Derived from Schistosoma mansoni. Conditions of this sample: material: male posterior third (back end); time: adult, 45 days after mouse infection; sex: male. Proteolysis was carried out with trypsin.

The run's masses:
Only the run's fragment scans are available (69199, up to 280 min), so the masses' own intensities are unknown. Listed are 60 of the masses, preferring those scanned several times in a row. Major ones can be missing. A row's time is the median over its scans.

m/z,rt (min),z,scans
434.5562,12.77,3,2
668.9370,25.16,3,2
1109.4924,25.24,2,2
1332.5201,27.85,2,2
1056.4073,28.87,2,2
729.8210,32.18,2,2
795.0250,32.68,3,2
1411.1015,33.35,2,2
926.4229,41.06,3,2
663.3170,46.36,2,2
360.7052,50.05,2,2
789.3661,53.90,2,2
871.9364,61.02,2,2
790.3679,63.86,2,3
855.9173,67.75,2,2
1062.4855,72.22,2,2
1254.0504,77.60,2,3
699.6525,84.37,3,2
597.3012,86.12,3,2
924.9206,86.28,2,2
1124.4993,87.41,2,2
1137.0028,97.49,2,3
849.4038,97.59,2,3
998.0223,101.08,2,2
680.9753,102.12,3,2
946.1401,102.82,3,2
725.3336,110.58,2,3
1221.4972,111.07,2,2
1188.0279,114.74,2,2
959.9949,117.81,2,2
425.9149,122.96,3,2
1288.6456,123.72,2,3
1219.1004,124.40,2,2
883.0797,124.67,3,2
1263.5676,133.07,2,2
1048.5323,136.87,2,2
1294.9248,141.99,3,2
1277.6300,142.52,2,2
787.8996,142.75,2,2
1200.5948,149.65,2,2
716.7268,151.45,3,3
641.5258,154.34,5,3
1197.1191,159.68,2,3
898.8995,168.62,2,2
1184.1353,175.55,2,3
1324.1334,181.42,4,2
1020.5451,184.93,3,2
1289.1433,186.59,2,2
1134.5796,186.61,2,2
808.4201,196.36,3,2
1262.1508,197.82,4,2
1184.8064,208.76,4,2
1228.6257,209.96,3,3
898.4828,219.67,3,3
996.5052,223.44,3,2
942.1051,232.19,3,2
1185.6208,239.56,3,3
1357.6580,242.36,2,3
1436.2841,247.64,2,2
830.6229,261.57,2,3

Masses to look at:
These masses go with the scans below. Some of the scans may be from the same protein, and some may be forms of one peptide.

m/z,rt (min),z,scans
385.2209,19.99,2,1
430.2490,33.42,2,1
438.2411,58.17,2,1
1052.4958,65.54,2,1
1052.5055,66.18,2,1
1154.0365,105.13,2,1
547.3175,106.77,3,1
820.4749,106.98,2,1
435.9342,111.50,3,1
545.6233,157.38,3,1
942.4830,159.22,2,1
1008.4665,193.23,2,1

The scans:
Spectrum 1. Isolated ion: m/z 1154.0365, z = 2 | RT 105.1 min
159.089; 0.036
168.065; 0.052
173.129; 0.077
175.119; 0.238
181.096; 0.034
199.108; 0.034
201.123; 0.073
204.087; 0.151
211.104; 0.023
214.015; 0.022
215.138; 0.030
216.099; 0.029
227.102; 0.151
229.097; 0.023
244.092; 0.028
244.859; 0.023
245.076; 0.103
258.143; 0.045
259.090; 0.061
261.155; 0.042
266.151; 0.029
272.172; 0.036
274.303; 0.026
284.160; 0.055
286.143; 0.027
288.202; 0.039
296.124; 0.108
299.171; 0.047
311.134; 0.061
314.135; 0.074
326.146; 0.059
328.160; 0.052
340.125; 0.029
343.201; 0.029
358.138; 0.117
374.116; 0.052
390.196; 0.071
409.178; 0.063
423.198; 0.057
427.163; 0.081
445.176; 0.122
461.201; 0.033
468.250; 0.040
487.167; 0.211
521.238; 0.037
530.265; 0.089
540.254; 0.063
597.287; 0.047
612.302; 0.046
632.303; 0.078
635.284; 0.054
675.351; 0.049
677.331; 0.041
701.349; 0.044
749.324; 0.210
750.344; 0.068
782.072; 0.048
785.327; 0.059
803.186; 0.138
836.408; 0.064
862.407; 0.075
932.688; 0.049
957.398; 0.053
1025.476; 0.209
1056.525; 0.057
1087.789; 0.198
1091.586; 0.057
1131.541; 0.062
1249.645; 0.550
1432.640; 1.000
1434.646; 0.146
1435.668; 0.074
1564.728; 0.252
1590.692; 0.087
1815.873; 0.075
Proposed peptides:
  MPESIGQPNNTIYINNMNEK	99%
Source protein: Putative small nuclear ribonucleoprotein U1a,U2b (G4VK63)
Fragment assignments:
229.097 → b(2)
258.143 → y(2)-H2O
296.124 → PES-H2O internal
299.171 → IGQ internal
314.135 → PES internal
326.146 → PNN internal
358.138 → b(3)
390.196 → y(3)
427.163 → b(4)-H2O
445.176 → b(4)
521.238 → y(4)
540.254 → b(5)-H2O
612.302 → PESIGQ internal
635.284 → y(5)
677.331 → y(11)²⁺
749.324 → y(6)
862.407 → y(7)
1025.476 → y(8)
1564.728 → y(13)

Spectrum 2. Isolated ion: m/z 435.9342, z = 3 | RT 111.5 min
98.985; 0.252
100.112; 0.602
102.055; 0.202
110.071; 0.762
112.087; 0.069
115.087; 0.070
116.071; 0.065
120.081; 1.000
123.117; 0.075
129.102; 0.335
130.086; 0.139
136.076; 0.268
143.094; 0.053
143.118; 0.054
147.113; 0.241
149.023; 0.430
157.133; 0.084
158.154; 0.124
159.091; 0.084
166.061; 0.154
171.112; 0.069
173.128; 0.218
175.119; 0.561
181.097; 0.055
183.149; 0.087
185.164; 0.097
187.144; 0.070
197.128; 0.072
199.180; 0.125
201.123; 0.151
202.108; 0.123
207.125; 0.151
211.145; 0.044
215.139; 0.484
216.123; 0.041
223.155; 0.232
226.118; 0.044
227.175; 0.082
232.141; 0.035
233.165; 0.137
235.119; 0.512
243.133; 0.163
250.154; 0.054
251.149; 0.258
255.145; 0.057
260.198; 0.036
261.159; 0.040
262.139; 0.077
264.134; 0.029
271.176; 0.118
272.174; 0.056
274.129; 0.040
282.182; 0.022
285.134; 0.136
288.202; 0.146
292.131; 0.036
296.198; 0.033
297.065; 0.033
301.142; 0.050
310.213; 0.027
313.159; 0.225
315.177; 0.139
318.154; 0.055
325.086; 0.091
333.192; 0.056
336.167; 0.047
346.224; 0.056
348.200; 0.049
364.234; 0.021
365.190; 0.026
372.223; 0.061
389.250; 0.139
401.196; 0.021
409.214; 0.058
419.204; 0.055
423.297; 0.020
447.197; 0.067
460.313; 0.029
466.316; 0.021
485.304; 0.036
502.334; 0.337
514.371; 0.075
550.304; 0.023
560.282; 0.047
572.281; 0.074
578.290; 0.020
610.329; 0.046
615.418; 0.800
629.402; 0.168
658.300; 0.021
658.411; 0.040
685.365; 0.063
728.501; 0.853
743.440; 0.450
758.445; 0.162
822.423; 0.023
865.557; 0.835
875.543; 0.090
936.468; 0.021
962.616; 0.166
Proposed peptides:
  LETPHLILTLR	99%
Source protein: Coatomer subunit alpha (A0A5K4F234)
Fragment assignments:
102.055 → E immonium
110.071 → H immonium
112.087 → R-NH3 immonium
175.119 → y(1)
215.139 → a(2)
243.133 → b(2)
271.176 → y(2)-NH3
288.202 → y(2)
318.154 → TPH-H2O internal
336.167 → TPH internal
348.200 → PHL internal
364.234 → HLI internal
372.223 → y(3)-NH3
389.250 → y(3)
485.304 → y(4)-NH3
502.334 → y(4)
560.282 → b(5)-H2O
578.290 → b(5)
615.418 → y(5)
728.501 → y(6)
865.557 → y(7)
962.616 → y(8)

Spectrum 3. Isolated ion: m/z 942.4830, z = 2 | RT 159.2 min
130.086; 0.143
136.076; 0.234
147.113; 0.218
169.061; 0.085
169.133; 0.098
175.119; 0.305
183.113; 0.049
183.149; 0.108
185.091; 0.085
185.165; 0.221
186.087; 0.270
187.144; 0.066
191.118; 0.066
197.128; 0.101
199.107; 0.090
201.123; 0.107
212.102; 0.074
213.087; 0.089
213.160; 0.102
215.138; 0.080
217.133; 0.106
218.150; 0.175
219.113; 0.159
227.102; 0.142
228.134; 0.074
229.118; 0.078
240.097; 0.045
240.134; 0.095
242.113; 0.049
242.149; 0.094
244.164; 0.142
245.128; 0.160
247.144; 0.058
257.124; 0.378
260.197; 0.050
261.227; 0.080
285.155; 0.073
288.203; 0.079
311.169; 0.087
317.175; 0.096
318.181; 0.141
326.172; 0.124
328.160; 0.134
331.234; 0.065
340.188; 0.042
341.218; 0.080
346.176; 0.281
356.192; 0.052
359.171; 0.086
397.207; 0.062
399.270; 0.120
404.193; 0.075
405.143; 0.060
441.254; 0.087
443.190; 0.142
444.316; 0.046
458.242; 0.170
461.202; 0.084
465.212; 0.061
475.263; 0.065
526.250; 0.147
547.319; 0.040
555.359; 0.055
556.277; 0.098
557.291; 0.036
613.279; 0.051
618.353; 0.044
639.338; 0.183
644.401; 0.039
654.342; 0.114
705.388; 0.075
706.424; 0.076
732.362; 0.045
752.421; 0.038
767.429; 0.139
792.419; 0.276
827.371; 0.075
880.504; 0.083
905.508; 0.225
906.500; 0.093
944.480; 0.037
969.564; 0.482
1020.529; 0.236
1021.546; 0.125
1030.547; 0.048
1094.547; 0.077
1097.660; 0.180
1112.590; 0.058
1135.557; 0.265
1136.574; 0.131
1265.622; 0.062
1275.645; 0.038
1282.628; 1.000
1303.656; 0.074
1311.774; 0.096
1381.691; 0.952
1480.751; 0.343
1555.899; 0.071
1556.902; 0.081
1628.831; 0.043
Proposed peptides:
  GQAFVVFDDISSASTALR	99%
Source protein: Putative small nuclear ribonucleoprotein U1a,U2b (G4VK63)
Fragment assignments:
169.061 → b(2)-NH3
175.119 → y(1)
186.087 → b(2)
240.097 → b(3)-NH3
257.124 → b(3)
288.203 → y(2)
318.181 → AFV internal
404.193 → b(4)
547.319 → y(5)
618.353 → y(6)
705.388 → y(7)
732.362 → b(7)-NH3
792.419 → y(8)
905.508 → y(9)
1020.529 → y(10)
1135.557 → y(11)
1282.628 → y(12)
1381.691 → y(13)
1480.751 → y(14)
Further peaks fit a co-eluting peptide: VIDPFTIKPIDAELLAK [z=2] - y(1) 147.113, b(2) 213.160, y(2) 218.150, y(3) 331.234, y(4) 444.316, y(6) 644.401, y(9) 969.564, y(10) 1097.660, y(14) 1555.899

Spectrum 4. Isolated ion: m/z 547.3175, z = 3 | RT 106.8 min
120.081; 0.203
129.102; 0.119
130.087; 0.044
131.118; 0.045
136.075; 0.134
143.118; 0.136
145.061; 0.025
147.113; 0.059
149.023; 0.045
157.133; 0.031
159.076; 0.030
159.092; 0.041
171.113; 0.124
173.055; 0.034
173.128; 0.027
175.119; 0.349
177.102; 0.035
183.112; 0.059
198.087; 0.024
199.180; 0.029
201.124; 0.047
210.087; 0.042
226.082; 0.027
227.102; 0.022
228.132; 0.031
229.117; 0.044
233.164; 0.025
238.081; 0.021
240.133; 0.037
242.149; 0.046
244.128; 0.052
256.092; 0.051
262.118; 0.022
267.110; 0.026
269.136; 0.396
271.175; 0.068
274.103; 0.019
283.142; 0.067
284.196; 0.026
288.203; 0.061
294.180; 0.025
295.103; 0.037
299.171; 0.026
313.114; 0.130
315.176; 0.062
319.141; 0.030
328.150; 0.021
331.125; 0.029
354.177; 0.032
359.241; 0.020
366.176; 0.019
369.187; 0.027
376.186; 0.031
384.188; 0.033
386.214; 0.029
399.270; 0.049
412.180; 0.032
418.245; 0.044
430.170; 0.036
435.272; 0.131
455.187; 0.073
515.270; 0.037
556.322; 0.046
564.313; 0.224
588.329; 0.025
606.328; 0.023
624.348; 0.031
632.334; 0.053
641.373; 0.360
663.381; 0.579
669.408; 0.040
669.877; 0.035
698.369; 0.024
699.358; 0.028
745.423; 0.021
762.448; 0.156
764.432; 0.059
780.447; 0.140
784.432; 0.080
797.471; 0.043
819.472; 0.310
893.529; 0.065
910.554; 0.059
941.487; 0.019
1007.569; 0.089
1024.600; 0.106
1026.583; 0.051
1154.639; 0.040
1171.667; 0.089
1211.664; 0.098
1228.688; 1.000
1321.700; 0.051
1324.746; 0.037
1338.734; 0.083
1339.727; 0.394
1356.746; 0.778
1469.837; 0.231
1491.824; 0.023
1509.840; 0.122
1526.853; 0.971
Proposed peptides:
  LGLQGFNIRPGQAIR	99%
Source protein: Putative small nuclear ribonucleoprotein U1a,U2b (G4VK63)
Fragment assignments:
120.081 → F immonium
143.118 → a(2)
171.113 → b(2)
175.119 → y(1)
228.132 → NI internal
242.149 → LQ internal
262.118 → FN internal
271.175 → y(2)-NH3
283.142 → PGQ internal
284.196 → b(3)
288.203 → y(2)
299.171 → GLQ internal
319.141 → GFN internal
354.177 → PGQA internal
359.241 → y(3)
624.348 → y(6)-NH3
641.373 → y(6)
780.447 → y(7)-NH3
797.471 → y(7)
893.529 → y(8)-NH3
910.554 → y(8)
1007.569 → y(9)-NH3
1024.600 → y(9)
1154.639 → y(10)-NH3
1171.667 → y(10)
1211.664 → y(11)-NH3
1228.688 → y(11)
1339.727 → y(12)-NH3
1356.746 → y(12)
1469.837 → y(13)
1526.853 → y(14)
Further peaks fit a co-eluting peptide: YFDLGLPNR [z=2] - y(3) 386.214, y(5) 556.322, y(6) 669.408, y(7) 784.432

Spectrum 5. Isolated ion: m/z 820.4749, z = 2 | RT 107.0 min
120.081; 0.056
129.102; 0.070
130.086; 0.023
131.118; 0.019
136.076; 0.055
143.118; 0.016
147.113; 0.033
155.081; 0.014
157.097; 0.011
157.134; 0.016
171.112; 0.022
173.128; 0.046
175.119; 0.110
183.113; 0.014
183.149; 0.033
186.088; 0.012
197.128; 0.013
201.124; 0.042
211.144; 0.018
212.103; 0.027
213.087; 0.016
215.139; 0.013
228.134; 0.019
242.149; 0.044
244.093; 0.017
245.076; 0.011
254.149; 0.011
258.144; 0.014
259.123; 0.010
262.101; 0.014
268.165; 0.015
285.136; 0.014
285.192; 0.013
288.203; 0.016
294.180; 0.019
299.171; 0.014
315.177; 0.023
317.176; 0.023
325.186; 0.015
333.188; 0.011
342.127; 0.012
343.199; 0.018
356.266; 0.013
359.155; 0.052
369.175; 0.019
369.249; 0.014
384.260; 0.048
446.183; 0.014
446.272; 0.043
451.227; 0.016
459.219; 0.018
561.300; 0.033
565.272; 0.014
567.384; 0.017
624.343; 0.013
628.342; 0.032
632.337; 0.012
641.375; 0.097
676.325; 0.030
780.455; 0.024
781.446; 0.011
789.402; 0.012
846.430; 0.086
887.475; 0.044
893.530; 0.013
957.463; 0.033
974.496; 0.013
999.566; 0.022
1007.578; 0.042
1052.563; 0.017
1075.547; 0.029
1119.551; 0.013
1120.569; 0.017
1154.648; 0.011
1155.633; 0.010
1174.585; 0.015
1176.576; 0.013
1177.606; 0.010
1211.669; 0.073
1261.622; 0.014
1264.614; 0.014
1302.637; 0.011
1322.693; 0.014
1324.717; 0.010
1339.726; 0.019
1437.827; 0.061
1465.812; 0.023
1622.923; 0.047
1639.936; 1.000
The same neutral mass as scan 4, at another charge and at about the same time. The peaks in common include that scan's b(2), y(1), y(2) and y(6).
Proposed peptides:
  LGLQGFNIRPGQAIR	90%
Source protein: Putative small nuclear ribonucleoprotein U1a,U2b (G4VK63)
Fragment assignments:
120.081 → F immonium
143.118 → a(2)
171.112 → b(2)
175.119 → y(1)
288.203 → y(2)
624.343 → y(6)-NH3
641.375 → y(6)
780.455 → y(7)-NH3
893.530 → y(8)-NH3
999.566 → b(9)
1007.578 → y(9)-NH3
1154.648 → y(10)-NH3
1211.669 → y(11)-NH3
1339.726 → y(12)-NH3
1437.827 → a(14)
1465.812 → b(14)
1639.936 → p

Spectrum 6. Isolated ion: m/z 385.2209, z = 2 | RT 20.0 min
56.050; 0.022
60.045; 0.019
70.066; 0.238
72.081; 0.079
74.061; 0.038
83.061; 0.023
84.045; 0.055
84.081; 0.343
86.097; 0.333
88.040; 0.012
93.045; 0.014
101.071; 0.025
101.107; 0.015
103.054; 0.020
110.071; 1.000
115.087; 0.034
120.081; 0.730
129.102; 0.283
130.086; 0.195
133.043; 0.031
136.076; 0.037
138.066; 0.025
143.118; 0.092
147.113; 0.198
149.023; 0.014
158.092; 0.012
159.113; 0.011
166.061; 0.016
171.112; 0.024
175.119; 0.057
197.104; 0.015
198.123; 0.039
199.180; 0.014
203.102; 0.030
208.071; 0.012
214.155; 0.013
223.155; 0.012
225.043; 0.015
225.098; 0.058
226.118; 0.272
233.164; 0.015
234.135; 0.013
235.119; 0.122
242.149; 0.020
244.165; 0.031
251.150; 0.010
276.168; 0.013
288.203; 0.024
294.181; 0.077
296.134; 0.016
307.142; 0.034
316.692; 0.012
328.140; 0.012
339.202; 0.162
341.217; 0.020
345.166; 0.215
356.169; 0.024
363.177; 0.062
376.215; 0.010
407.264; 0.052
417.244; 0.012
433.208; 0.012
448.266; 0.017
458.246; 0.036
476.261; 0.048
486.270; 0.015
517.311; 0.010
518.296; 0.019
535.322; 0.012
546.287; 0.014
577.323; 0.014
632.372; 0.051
Proposed peptides:
  GLAFHPK	85%
Source protein: Coatomer subunit alpha (A0A5K4F234)
Fragment assignments:
70.066 → P immonium
84.081 → K-NH3 immonium
86.097 → L/I immonium
101.107 → K immonium
110.071 → H immonium
120.081 → F immonium
129.102 → y(1)-H2O
130.086 → y(1)-NH3
143.118 → a(2)
147.113 → y(1)
171.112 → b(2)
214.155 → a(3)
235.119 → HP internal
242.149 → b(3)
244.165 → y(2)
356.169 → AFH internal
376.215 → p-H2O²⁺

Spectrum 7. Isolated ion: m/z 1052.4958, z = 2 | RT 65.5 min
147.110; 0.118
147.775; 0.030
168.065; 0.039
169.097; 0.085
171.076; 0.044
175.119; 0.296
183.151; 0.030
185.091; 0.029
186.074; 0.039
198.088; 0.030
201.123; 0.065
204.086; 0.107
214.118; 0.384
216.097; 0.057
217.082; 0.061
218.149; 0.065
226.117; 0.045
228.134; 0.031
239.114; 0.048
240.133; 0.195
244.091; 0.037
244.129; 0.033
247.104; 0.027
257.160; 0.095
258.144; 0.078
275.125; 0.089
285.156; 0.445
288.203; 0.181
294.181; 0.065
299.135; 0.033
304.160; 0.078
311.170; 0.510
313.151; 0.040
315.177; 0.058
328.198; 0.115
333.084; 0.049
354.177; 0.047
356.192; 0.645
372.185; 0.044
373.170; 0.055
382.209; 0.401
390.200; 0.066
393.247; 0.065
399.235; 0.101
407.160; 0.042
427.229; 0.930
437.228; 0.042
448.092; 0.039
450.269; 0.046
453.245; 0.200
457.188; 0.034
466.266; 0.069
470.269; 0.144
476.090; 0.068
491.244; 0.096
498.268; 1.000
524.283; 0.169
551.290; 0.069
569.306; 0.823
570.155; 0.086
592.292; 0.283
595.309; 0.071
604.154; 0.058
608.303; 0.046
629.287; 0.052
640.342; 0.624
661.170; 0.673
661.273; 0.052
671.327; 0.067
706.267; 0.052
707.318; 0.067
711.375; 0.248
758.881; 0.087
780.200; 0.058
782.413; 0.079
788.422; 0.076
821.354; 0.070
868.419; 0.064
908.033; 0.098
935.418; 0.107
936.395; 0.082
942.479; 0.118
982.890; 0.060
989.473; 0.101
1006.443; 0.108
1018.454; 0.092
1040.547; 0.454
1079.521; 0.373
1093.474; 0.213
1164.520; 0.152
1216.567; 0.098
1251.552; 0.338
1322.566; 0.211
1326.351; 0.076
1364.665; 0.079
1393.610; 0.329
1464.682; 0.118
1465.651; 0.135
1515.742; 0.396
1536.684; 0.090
Proposed peptides:
  AAAAAAAAAAAASASANNDTTNEK	99%
Source protein: Putative small nuclear ribonucleoprotein U1a,U2b (G4VK63)
Fragment assignments:
147.110 → y(1)
198.088 → TN-H2O internal
214.118 → b(3)
216.097 → TN internal
217.082 → DT internal
244.091 → NE internal
257.160 → a(4)
258.144 → y(2)-H2O
285.156 → b(4)
328.198 → a(5)
356.192 → b(5)
372.185 → y(3)-H2O
373.170 → y(3)-NH3
390.200 → y(3)
399.235 → a(6)
427.229 → b(6)
470.269 → a(7)
491.244 → y(4)
498.268 → b(7)
551.290 → b(8)-H2O
569.306 → b(8)
592.292 → y(5)
640.342 → b(9)
707.318 → y(6)
711.375 → b(10)
782.413 → b(11)
821.354 → y(7)
935.418 → y(8)
1006.443 → y(9)
1093.474 → y(10)
1164.520 → y(11)
1251.552 → y(12)
1322.566 → y(13)
1393.610 → y(14)

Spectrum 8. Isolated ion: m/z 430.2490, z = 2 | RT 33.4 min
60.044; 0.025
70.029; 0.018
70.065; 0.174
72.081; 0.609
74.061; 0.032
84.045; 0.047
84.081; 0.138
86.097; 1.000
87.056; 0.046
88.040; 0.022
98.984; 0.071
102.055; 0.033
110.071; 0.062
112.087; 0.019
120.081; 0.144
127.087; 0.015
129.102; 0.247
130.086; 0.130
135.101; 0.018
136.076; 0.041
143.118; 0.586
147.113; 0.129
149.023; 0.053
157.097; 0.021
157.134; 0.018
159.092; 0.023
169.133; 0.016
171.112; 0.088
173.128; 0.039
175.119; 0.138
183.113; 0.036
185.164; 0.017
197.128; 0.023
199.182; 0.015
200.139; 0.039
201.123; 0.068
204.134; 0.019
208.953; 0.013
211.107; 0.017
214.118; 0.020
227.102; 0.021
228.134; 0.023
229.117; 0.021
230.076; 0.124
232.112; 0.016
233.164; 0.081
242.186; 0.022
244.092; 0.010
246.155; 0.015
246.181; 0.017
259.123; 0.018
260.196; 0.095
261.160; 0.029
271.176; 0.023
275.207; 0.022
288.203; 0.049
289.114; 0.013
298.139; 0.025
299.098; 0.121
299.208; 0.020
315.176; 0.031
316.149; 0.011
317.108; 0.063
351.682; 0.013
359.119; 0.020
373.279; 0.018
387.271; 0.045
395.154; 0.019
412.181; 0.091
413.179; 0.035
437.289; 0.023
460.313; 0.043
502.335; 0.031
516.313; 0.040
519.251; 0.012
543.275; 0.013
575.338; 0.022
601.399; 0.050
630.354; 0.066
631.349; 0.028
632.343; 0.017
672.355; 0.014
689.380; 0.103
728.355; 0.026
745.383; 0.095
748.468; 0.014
Proposed peptides:
  AVNDSLLK	99%
Source protein: Ferritin (G4VBG5)
Fragment assignments:
60.044 → S immonium
72.081 → V immonium
84.081 → K-NH3 immonium
86.097 → L/I immonium
87.056 → N immonium
88.040 → D immonium
129.102 → y(1)-H2O
130.086 → y(1)-NH3
143.118 → a(2)
147.113 → y(1)
171.112 → b(2)
173.128 → SL-CO internal
183.113 → SL-H2O internal
201.123 → SL internal
214.118 → VN internal
230.076 → ND internal
242.186 → y(2)-H2O
260.196 → y(2)
298.139 → DSL-H2O internal
299.098 → NDS-H2O internal
316.149 → DSL internal
317.108 → NDS internal
373.279 → y(3)
460.313 → y(4)
575.338 → y(5)
672.355 → y(6)-NH3
689.380 → y(6)

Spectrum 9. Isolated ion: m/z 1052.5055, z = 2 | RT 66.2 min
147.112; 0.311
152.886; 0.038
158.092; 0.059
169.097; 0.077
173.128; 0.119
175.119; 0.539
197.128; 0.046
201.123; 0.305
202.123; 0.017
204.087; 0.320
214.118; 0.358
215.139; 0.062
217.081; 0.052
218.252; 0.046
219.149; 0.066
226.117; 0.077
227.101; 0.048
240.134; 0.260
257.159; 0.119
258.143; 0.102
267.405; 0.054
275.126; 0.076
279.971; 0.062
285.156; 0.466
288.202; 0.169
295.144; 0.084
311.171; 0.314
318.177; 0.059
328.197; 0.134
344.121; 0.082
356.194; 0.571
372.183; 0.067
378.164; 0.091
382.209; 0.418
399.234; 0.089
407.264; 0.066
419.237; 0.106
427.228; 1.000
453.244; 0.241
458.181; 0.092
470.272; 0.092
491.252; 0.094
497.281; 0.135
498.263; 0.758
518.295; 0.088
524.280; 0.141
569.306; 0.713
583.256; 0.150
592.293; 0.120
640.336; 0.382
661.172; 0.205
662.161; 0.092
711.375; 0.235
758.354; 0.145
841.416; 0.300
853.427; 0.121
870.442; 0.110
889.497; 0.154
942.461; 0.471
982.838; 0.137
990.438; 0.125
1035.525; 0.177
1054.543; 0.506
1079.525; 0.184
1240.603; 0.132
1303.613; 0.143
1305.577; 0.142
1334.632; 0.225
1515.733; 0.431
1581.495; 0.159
Same precursor as scan 7. Recurring here: that scan's b(6), b(7), b(8), b(9), b(10), y(1), y(4) and y(5).
Proposed peptides:
  AAAAAAAAAAAASASANNDTTNEK	90%
Source protein: Putative small nuclear ribonucleoprotein U1a,U2b (G4VK63)
Fragment assignments:
147.112 → y(1)
214.118 → b(3)
257.159 → a(4)
258.143 → y(2)-H2O
285.156 → b(4)
328.197 → a(5)
344.121 → NND internal
356.194 → b(5)
372.183 → y(3)-H2O
399.234 → a(6)
427.228 → b(6)
470.272 → a(7)
491.252 → y(4)
498.263 → b(7)
569.306 → b(8)
592.293 → y(5)
640.336 → b(9)
711.375 → b(10)
1305.577 → y(13)-NH3

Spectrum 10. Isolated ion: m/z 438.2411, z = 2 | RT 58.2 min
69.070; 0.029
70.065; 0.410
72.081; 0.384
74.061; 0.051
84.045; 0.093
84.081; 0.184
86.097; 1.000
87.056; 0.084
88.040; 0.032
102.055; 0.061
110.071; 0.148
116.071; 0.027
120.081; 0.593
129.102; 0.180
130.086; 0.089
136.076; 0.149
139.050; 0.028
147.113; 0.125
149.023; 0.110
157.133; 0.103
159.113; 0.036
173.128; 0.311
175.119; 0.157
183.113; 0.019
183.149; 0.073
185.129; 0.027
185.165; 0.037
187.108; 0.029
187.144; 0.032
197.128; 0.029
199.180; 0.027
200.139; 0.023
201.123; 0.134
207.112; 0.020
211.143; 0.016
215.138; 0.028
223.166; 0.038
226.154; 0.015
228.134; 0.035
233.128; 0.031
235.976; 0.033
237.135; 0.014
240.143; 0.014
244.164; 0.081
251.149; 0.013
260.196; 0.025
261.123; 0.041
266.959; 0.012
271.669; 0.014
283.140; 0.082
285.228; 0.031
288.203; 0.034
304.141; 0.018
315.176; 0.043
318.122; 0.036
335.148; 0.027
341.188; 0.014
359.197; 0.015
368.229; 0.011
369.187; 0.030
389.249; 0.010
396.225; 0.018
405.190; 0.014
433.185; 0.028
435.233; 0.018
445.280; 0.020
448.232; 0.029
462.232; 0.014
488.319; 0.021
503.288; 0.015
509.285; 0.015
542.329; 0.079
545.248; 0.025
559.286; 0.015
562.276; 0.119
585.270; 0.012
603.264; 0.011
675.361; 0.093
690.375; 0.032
Proposed peptides:
  SLINIC(+57.02)R	98%
Source protein: Coatomer subunit alpha (A0A5K4F234)
Fragment assignments:
86.097 → L/I immonium
87.056 → N immonium
173.128 → a(2)
175.119 → y(1)
183.113 → b(2)-H2O
201.123 → b(2)
318.122 → y(2)-NH3
335.148 → y(2)
448.232 → y(3)
545.248 → y(4)-NH3
562.276 → y(4)
675.361 → y(5)

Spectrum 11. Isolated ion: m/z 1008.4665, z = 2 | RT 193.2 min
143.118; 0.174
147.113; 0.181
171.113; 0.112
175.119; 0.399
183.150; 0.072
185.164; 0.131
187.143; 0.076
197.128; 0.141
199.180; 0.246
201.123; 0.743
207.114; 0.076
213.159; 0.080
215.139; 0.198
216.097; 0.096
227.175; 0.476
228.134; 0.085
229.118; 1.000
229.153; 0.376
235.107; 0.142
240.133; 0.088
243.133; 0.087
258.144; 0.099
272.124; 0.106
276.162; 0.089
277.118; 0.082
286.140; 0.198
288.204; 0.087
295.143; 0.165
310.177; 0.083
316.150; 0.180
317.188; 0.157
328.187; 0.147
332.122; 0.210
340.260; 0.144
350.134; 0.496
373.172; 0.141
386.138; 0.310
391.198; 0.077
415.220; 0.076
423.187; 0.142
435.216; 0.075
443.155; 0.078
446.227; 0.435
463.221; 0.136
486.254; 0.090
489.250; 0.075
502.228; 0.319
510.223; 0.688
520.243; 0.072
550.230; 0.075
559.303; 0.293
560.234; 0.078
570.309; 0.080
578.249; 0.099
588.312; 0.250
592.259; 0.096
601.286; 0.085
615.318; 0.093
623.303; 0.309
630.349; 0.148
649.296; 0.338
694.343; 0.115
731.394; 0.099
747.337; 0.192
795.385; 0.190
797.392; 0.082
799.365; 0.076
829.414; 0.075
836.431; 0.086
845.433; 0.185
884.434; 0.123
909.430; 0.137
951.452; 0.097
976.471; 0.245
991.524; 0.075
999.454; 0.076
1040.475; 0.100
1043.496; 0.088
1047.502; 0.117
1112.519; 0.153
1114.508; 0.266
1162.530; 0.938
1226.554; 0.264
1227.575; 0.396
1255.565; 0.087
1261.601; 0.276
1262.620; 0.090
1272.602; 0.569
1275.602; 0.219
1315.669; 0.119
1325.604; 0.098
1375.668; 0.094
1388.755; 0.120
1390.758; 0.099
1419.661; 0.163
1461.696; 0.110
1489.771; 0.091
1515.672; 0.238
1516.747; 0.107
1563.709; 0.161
Proposed peptides:
  VEFSDLVDAMNTALSM(+15.99)EK	99%
Source protein: Ferritin (G4VBG5)
Fragment assignments:
147.113 → y(1)
201.123 → a(2)
229.118 → b(2)
258.144 → y(2)-H2O
286.140 → VDA internal
316.150 → SDL internal
328.187 → DLV internal
332.122 → FSD-H2O internal
350.134 → FSD internal
415.220 → SDLV internal
423.187 → y(3)
446.227 → y(4)-CH4SO
463.221 → b(4)
510.223 → y(4)
560.234 → b(5)-H2O
578.249 → b(5)
623.303 → y(5)
630.349 → y(6)-CH4SO
694.343 → y(6)
731.394 → y(7)-CH4SO
795.385 → y(7)
845.433 → y(8)-CH4SO
909.430 → y(8)
976.471 → b(9)
999.454 → p-H2O²⁺
1040.475 → y(9)
1226.554 → y(11)
1261.601 → y(12)-CH4SO
1325.604 → y(12)

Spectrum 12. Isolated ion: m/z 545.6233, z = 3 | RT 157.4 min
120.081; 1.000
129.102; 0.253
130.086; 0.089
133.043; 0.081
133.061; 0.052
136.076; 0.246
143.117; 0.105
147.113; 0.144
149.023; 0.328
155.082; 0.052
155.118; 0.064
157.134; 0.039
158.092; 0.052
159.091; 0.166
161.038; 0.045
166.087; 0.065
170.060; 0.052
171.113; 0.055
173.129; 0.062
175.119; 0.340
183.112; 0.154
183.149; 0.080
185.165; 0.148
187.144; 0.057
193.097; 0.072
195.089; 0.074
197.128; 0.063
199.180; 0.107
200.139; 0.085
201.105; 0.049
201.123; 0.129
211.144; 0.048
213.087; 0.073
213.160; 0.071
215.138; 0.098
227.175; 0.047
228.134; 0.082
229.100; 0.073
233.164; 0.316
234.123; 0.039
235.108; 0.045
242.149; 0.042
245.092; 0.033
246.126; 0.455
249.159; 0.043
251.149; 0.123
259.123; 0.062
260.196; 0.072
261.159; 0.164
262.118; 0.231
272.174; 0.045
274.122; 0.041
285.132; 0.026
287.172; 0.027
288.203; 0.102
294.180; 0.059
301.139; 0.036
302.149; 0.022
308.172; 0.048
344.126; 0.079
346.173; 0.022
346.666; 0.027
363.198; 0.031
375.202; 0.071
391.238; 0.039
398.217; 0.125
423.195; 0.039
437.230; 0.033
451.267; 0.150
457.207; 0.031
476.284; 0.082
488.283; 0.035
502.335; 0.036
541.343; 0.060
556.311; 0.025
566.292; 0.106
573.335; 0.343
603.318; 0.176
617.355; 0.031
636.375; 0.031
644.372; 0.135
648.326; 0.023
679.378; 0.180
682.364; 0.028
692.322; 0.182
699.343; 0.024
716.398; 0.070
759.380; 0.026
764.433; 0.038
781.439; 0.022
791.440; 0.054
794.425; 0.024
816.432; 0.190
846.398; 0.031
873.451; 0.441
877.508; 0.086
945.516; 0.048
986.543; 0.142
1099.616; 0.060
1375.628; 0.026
Proposed peptides:
  C(+57.02)LFNLIGHLDYIR as its M+1 isotope	99%
Source protein: Coatomer subunit alpha (A0A5K4F234)
Fragment assignments:
120.081 → F immonium
133.043 → a(1)
136.076 → Y immonium
158.092 → y(1)-NH3
175.119 → y(1)
246.126 → a(2)
274.122 → b(2)
288.203 → y(2)
308.172 → IGH internal
375.202 → LFN internal
423.195 → GHLD internal
437.230 → y(7)²⁺
451.267 → y(3)
488.283 → LFNL internal
566.292 → y(4)
648.326 → b(5)
679.378 → y(5)
816.432 → y(6)
873.451 → y(7)
986.543 → y(8)
1099.616 → y(9)

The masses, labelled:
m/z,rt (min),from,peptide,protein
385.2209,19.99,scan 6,GLAFHPK,Coatomer subunit alpha (A0A5K4F234)
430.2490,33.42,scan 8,AVNDSLLK,Ferritin (G4VBG5)
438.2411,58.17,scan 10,SLINIC(+57.02)R,Coatomer subunit alpha (A0A5K4F234)
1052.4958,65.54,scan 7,AAAAAAAAAAAASASANNDTTNEK,"Putative small nuclear ribonucleoprotein U1a,U2b (G4VK63)"
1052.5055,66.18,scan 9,AAAAAAAAAAAASASANNDTTNEK,"Putative small nuclear ribonucleoprotein U1a,U2b (G4VK63)"
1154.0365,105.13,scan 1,MPESIGQPNNTIYINNMNEK,"Putative small nuclear ribonucleoprotein U1a,U2b (G4VK63)"
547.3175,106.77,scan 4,LGLQGFNIRPGQAIR,"Putative small nuclear ribonucleoprotein U1a,U2b (G4VK63)"
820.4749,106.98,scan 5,LGLQGFNIRPGQAIR,"Putative small nuclear ribonucleoprotein U1a,U2b (G4VK63)"
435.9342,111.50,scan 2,LETPHLILTLR,Coatomer subunit alpha (A0A5K4F234)
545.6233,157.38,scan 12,C(+57.02)LFNLIGHLDYIR as its M+1 isotope,Coatomer subunit alpha (A0A5K4F234)
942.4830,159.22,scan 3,GQAFVVFDDISSASTALR,"Putative small nuclear ribonucleoprotein U1a,U2b (G4VK63)"
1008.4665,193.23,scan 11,VEFSDLVDAMNTALSM(+15.99)EK,Ferritin (G4VBG5)

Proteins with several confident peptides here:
- Scans 1, 3, 4, 5, 7 and 9: 4 peptides of Putative small nuclear ribonucleoprotein U1a,U2b (G4VK63). These scans cover residues 49-68, 101-118, 199-222 and 308-322 of its 328 residues.
- Scans 2, 6, 10 and 12: 4 peptides of Coatomer subunit alpha (A0A5K4F234). These scans cover residues 16-22, 87-99, 1133-1139 and 1177-1187 of its 1306 residues.
- Scans 8 and 11: 2 peptides of Ferritin (G4VBG5). These scans cover residues 98-123 of its 181 residues.